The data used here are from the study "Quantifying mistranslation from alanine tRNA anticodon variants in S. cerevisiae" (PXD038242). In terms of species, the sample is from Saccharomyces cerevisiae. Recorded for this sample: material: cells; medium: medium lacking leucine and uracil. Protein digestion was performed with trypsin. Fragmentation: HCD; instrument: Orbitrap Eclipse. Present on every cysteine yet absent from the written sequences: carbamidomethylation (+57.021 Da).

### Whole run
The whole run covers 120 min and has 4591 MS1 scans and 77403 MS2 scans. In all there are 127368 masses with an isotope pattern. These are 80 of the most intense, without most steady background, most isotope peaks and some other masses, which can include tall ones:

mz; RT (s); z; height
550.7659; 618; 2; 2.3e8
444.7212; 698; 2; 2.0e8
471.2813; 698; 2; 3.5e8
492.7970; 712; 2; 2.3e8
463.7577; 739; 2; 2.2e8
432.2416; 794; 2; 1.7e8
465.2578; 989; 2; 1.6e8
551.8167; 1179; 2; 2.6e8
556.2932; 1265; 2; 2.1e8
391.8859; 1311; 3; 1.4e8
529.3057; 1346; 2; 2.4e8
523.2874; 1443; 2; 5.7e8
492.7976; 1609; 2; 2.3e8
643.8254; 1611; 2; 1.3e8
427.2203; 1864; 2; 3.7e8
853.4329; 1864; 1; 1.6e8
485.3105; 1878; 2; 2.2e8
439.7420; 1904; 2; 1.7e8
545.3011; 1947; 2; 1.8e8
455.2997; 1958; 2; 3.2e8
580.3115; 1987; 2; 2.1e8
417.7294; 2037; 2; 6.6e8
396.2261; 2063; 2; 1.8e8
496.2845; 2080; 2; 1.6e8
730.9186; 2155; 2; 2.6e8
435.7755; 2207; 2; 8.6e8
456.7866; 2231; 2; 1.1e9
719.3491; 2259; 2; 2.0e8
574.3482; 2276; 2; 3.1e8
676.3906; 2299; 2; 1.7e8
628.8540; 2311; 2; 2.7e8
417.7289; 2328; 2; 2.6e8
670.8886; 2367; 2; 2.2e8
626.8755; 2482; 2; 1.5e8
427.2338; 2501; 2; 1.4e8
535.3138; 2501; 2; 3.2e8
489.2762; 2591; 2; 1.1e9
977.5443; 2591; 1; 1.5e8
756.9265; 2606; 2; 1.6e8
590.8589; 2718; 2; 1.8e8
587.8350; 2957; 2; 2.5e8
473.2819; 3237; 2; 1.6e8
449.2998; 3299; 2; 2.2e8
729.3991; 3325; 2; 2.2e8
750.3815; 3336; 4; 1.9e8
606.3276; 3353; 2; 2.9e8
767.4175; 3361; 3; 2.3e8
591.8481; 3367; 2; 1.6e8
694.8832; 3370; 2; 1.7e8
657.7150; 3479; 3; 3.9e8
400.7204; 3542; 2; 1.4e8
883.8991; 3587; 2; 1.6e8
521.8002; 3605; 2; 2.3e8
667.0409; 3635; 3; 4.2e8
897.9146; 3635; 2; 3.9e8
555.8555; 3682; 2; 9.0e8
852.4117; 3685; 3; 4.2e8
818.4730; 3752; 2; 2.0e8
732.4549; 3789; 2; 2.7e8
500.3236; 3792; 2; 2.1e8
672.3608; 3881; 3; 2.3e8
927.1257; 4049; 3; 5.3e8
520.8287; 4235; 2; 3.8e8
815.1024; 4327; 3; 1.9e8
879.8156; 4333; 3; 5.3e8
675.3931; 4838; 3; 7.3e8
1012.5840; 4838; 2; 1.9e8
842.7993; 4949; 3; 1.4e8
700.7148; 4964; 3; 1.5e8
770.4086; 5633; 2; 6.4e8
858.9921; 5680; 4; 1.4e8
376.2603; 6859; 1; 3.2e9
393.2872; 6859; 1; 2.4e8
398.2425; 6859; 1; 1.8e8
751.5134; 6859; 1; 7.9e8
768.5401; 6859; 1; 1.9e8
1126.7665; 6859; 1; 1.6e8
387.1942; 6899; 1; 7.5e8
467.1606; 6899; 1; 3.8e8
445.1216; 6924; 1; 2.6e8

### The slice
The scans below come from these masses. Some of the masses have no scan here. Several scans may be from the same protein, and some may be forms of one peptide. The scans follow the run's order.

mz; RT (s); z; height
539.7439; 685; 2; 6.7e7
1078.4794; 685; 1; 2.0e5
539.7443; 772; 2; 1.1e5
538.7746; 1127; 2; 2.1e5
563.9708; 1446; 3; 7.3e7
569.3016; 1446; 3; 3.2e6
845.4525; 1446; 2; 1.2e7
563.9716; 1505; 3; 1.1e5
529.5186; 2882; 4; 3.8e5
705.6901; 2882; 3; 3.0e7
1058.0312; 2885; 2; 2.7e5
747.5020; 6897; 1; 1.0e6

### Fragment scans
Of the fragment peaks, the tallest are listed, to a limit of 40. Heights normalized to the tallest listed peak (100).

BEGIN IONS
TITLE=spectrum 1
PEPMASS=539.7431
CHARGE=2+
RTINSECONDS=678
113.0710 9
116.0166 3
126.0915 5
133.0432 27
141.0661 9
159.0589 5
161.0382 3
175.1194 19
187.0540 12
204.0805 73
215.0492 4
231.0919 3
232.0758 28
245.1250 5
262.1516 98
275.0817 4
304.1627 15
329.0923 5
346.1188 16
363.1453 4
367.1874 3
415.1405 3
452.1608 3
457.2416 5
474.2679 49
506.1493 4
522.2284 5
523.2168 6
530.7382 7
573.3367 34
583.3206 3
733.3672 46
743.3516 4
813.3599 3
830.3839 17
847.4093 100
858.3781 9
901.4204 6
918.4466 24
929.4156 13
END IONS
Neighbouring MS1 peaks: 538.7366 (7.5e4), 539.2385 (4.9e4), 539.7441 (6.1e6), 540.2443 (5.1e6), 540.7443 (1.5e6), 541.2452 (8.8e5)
Best match: CANCVK(+42.01)ER [0.99]
Protein: Large ribosomal subunit protein eL34A (RPL34A, P87262) (or a close relative)
Fragment annotation: 847.4093 y6; 204.0805 a2; 474.2679 y3; 733.3672 y5; 573.3367 y4; 232.0758 b2; 133.0432 a1; 918.4466 y7; 175.1194 y1; 830.3839 y6-NH3; 346.1188 b3; 304.1627 y2; 530.7382 precursor-H2O²⁺; 901.4204 y7-NH3; 126.0915 imm K(ac)-NH3; 457.2416 y3-NH3; 329.0923 b3-NH3; 275.0817 NC internal; 506.1493 b4; 367.1874 y5²⁺

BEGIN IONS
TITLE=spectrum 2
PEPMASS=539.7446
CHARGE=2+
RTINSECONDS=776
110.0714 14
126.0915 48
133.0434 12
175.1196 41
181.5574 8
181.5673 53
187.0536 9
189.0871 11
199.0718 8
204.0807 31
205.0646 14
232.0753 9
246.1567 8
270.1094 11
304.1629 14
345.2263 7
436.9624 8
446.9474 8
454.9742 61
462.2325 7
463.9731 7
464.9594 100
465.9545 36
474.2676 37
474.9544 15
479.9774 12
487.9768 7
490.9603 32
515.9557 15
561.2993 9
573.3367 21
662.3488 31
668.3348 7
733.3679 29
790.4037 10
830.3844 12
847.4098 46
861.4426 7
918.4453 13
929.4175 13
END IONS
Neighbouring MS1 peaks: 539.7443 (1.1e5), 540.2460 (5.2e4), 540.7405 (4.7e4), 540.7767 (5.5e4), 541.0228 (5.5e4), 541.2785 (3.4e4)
Same precursor as scan 1, but 2 min later. The peaks in common include that scan's b2, y1, y2, y3, y4, y5, y6 and y7.
Best match: CANCVK(+42.01)ER [0.99]
Protein: Large ribosomal subunit protein eL34A (RPL34A, P87262) (or a close relative)
Fragment annotation: 126.0915 imm K(ac)-NH3; 847.4098 y6; 175.1196 y1; 474.2676 y3; 204.0807 a2; 733.3679 y5; 573.3367 y4; 304.1629 y2; 918.4453 y7; 133.0434 a1; 830.3844 y6-NH3; 232.0753 b2

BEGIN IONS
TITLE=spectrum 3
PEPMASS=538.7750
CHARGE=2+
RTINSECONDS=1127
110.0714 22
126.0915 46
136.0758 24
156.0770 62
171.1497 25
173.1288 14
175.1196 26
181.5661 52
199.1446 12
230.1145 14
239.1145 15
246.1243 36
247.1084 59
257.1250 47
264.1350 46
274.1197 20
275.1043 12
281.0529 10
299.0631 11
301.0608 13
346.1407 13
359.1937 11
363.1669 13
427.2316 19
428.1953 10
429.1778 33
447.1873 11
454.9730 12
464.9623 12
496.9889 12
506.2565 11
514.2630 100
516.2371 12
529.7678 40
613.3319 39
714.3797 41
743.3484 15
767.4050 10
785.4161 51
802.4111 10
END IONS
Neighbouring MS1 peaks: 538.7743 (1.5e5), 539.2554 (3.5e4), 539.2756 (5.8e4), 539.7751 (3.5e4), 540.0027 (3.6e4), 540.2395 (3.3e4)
Best match: QYATVSK(+42.01)TH [0.99]
Protein: Large ribosomal subunit protein eL34A (RPL34A, P87262) (or a close relative)
Fragment annotation: 514.2630 y4; 156.0770 y1; 785.4161 y7; 257.1250 y2; 126.0915 imm K(ac)-NH3; 264.1350 a2; 714.3797 y6; 529.7678 precursor-H2O²⁺; 613.3319 y5; 136.0758 imm Y; 110.0714 imm H; 274.1197 b2-H2O; 427.2316 y3; 239.1145 y2-H2O; 363.1669 b3; 346.1407 b3-NH3; 275.1043 b2-NH3; 359.1937 SK(+42.01)T internal; 447.1873 b4-NH3; 767.4050 y7-H2O; 802.4111 b7-H2O

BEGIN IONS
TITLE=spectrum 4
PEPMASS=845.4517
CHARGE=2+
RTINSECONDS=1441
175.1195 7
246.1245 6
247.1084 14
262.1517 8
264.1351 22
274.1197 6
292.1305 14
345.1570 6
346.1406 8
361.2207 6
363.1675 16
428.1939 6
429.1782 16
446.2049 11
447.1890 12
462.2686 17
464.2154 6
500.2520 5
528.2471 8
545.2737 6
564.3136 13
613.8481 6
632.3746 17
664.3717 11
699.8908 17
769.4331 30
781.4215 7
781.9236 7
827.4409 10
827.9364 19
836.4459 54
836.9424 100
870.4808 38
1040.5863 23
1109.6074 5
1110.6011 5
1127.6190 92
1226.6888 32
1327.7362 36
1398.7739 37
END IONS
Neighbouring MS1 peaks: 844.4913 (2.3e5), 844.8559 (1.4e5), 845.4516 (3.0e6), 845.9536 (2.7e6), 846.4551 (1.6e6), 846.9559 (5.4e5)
Relative to scan 3, this peptide measures about 613.35 Da heavier. Recurring here: scan 3's b3. Shifted by that mass: scan 3's y1 to 769.4331 (y6 here), y2 to 870.4808 (y7 here), y3 to 1040.5863 (y8 here), y4 to 1127.6190 (y9 here), y5 to 1226.6888 (y10 here).
Best match: QYATVSK(+42.01)THK(+42.01)TVSR [0.90]
Protein: Large ribosomal subunit protein eL34A (RPL34A, P87262) (or a close relative)
Fragment annotation: 836.9424 precursor-NH3²⁺; 1127.6190 y9; 836.4459 precursor-H2O²⁺; 870.4808 y7; 1398.7739 y12; 1327.7362 y11; 1226.6888 y10; 769.4331 y6; 1040.5863 y8; 264.1351 a2; 632.3746 y5; 699.8908 y12²⁺; 462.2686 y4; 363.1675 b3; 292.1305 b2; 564.3136 y9²⁺; 447.1890 b4-NH3; 664.3717 y11²⁺; 446.2049 b4-H2O; 262.1517 y2; 346.1406 b3-NH3; 781.9236 y13²⁺ 13C; 175.1195 y1; 781.4215 y13²⁺; 274.1197 b2-H2O; 613.8481 y10²⁺; 464.2154 b4; 545.2737 b5-H2O; 345.1570 b3-H2O; 361.2207 y3; 1110.6011 y9-NH3; 1109.6074 y9-H2O

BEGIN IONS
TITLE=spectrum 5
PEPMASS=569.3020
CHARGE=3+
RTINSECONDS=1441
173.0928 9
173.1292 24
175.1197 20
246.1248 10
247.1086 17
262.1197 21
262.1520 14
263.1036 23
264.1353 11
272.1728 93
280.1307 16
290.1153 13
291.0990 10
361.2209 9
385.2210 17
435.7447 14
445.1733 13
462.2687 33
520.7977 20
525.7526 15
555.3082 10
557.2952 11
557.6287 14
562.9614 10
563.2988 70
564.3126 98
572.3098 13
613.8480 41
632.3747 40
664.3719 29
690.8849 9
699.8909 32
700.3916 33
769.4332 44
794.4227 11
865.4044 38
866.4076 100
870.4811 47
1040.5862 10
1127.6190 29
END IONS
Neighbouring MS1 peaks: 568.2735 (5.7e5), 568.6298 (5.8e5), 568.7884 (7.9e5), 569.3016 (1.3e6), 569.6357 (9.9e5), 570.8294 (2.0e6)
Best match: QYATVSK(+100.02)THKTVSR [0.20]; else QYATVSKTHK(+100.02)TVSR [0.15]
The peaks do not settle the modification site.
Protein: Large ribosomal subunit protein eL34A (RPL34A, P87262) (or a close relative), if the peptide is right
Fragment annotation for the first candidate: 563.2988 precursor-H2O³⁺; 462.2687 y4; 175.1197 y1; 262.1520 y2; 572.3098 y9²⁺; 264.1353 a2; 361.2209 y3

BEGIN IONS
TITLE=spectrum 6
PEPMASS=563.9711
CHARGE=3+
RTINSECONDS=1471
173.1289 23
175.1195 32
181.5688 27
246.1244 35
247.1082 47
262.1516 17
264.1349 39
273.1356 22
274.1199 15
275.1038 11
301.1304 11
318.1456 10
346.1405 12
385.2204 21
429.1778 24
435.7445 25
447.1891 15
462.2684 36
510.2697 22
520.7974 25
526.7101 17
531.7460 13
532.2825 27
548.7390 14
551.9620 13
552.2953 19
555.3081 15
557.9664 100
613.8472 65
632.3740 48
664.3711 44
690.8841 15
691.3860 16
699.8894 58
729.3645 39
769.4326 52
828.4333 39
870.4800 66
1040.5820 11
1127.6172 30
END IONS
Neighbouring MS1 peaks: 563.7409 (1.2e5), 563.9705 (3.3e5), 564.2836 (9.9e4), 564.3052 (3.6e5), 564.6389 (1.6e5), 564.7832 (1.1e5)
Same neutral mass as scan 4, in a different charge state. The peaks in common include that scan's y5, y6, y7, y8, y9, y10²⁺, y11²⁺ and y12²⁺.
Best match: QYATVSK(+42.01)THK(+42.01)TVSR [0.90]
Protein: Large ribosomal subunit protein eL34A (RPL34A, P87262) (or a close relative)
Fragment annotation: 557.9664 precursor-H2O³⁺; 870.4800 y7; 613.8472 y10²⁺; 699.8894 y12²⁺; 769.4326 y6; 632.3740 y5; 664.3711 y11²⁺; 264.1349 a2; 462.2684 y4; 175.1195 y1; 1127.6172 y9; 435.7445 y7²⁺; 520.7974 y8²⁺; 510.2697 THK(+42.01)T internal; 385.2204 y6²⁺; 262.1516 y2; 691.3860 y12-H2O²⁺ 13C; 555.3081 y9-H2O²⁺; 274.1199 b2-H2O; 447.1891 b4-NH3; 690.8841 y12-H2O²⁺; 346.1405 b3-NH3; 275.1038 b2-NH3; 1040.5820 y8

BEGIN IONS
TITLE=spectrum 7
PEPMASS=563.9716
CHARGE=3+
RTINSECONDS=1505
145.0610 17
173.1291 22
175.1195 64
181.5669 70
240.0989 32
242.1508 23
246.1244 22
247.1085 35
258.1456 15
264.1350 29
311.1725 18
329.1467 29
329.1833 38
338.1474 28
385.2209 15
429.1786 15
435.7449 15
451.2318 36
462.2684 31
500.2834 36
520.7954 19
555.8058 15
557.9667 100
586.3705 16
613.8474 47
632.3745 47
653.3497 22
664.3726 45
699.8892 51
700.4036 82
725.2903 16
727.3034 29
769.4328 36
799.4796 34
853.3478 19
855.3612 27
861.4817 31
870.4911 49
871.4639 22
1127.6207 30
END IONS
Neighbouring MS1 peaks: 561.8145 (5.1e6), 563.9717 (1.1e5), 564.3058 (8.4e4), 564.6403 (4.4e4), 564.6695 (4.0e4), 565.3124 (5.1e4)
The same precursor as scan 6. Recurring here: scan 6's y6, y6²⁺, y7²⁺, y8²⁺, y9, y10²⁺, y11²⁺ and y12²⁺.
Best match: QYATVSK(+42.01)THK(+42.01)TVSR [0.90]
Protein: Large ribosomal subunit protein eL34A (RPL34A, P87262) (or a close relative)
Fragment annotation: 557.9667 precursor-H2O³⁺; 175.1195 y1; 699.8892 y12²⁺; 613.8474 y10²⁺; 632.3745 y5; 664.3726 y11²⁺; 769.4328 y6; 462.2684 y4; 1127.6207 y9; 264.1350 a2; 520.7954 y8²⁺; 258.1456 SK(+42.01) internal; 435.7449 y7²⁺; 385.2209 y6²⁺; 555.8058 y9-NH3²⁺

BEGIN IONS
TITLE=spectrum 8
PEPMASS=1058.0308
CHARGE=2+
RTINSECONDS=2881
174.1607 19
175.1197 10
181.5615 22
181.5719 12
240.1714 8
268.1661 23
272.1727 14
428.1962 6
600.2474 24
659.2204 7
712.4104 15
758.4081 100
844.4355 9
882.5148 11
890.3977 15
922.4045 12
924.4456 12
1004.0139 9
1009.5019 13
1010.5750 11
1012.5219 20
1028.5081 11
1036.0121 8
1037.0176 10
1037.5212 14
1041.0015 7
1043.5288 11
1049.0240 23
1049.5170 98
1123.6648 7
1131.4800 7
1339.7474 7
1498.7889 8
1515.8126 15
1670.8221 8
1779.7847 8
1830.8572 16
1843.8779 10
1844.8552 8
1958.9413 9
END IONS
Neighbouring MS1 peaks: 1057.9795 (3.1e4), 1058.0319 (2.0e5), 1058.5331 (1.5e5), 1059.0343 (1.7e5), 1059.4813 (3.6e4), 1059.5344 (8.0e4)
Best match: PK(+42.01)CGDCGSALQGISTLRPR [0.90]
Protein: Large ribosomal subunit protein eL34A (RPL34A, P87262) (or a close relative)
Fragment annotation: 758.4081 y14²⁺; 1049.5170 precursor-NH3²⁺; 600.2474 b5; 1049.0240 precursor-H2O²⁺; 268.1661 b2; 1830.8572 y17-NH3; 712.4104 y6-NH3; 1515.8126 y14; 272.1727 y2; 1009.5019 y18²⁺; 924.4456 y17²⁺; 882.5148 y8-NH3; 1010.5750 y9-NH3; 175.1197 y1; 1843.8779 b17; 844.4355 y16²⁺; 240.1714 a2; 1670.8221 y16-NH3; 1498.7889 y14-NH3; 1123.6648 y10-NH3; 428.1962 b3

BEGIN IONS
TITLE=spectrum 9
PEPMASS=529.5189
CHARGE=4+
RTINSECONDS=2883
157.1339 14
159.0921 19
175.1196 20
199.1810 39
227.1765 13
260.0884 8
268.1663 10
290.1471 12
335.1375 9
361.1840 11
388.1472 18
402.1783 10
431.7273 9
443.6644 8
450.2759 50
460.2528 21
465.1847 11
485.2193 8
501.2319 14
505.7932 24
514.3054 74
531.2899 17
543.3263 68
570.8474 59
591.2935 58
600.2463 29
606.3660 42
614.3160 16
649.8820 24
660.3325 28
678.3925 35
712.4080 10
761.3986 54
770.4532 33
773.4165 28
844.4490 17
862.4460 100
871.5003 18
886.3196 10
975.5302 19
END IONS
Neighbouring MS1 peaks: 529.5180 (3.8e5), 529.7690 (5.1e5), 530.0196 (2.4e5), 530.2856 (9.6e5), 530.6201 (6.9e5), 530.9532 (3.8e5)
The same neutral mass as scan 8, at another charge and at about the same time. Shared peaks include that scan's b2, b5 and y1.
Best match: PK(+42.01)CGDCGSALQGISTLRPR [0.98]
Protein: Large ribosomal subunit protein eL34A (RPL34A, P87262) (or a close relative)
Fragment annotation: 514.3054 y9²⁺; 570.8474 y10²⁺; 450.2759 y8²⁺; 606.3660 y11²⁺; 678.3925 y13²⁺; 600.2463 b5; 649.8820 y12²⁺; 505.7932 y9-NH3²⁺; 175.1196 y1; 886.3196 b8-H2O; 712.4080 y6-NH3; 268.1663 b2; 485.2193 b4; 443.6644 b8-H2O²⁺

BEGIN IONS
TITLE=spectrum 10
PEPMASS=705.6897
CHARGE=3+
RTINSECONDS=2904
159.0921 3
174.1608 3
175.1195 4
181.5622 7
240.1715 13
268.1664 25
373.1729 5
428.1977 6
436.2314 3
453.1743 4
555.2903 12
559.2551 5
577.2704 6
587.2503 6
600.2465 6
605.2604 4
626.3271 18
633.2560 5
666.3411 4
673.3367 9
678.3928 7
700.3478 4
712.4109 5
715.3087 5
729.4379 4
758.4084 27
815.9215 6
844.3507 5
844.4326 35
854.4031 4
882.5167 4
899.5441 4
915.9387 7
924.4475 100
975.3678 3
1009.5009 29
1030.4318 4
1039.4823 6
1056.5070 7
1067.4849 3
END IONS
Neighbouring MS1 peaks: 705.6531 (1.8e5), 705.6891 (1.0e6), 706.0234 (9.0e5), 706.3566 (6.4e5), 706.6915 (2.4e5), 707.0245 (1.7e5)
Same neutral mass as scan 8, at another charge and at about the same time. Recurring here: scan 8's b2, b3, b5, y1, y14²⁺, y16²⁺, y17²⁺ and y18²⁺.
Best match: PK(+42.01)CGDCGSALQGISTLRPR [0.99]
Protein: Large ribosomal subunit protein eL34A (RPL34A, P87262) (or a close relative)
Fragment annotation: 924.4475 y17²⁺; 844.4326 y16²⁺; 1009.5009 y18²⁺; 758.4084 y14²⁺; 268.1664 b2; 240.1715 a2; 673.3367 y18³⁺; 915.9387 y17-NH3²⁺; 678.3928 y13²⁺; 428.1977 b3; 815.9215 y15²⁺; 600.2465 b5; 712.4109 y6-NH3; 882.5167 y8-NH3; 175.1195 y1; 729.4379 y6; 899.5441 y8; 975.3678 b9

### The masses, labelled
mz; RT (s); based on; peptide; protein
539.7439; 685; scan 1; CANCVK(+42.01)ER; RPL34A (or a close relative)
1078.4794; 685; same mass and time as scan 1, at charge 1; CANCVK(+42.01)ER; RPL34A (or a close relative)
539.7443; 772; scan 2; CANCVK(+42.01)ER; RPL34A (or a close relative)
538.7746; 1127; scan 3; QYATVSK(+42.01)TH; RPL34A (or a close relative)
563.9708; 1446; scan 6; QYATVSK(+42.01)THK(+42.01)TVSR; RPL34A (or a close relative)
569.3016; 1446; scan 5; QYATVSK(+100.02)THKTVSR (only a guess); RPL34A (or a close relative), if the peptide is right
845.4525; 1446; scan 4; QYATVSK(+42.01)THK(+42.01)TVSR; RPL34A (or a close relative)
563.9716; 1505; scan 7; QYATVSK(+42.01)THK(+42.01)TVSR; RPL34A (or a close relative)
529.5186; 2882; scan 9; PK(+42.01)CGDCGSALQGISTLRPR; RPL34A (or a close relative)
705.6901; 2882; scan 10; PK(+42.01)CGDCGSALQGISTLRPR; RPL34A (or a close relative)
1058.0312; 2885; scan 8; PK(+42.01)CGDCGSALQGISTLRPR; RPL34A (or a close relative)
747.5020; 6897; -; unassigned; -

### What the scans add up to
- Scans 1, 2, 3, 4, 6, 7, 8, 9 and 10: 4 peptides of Large ribosomal subunit protein eL34A (RPL34A, P87262). These scans cover residues 42-74 and 81-88 of its 121 residues. Each could also come from a close relative. Scan 5 may belong here too.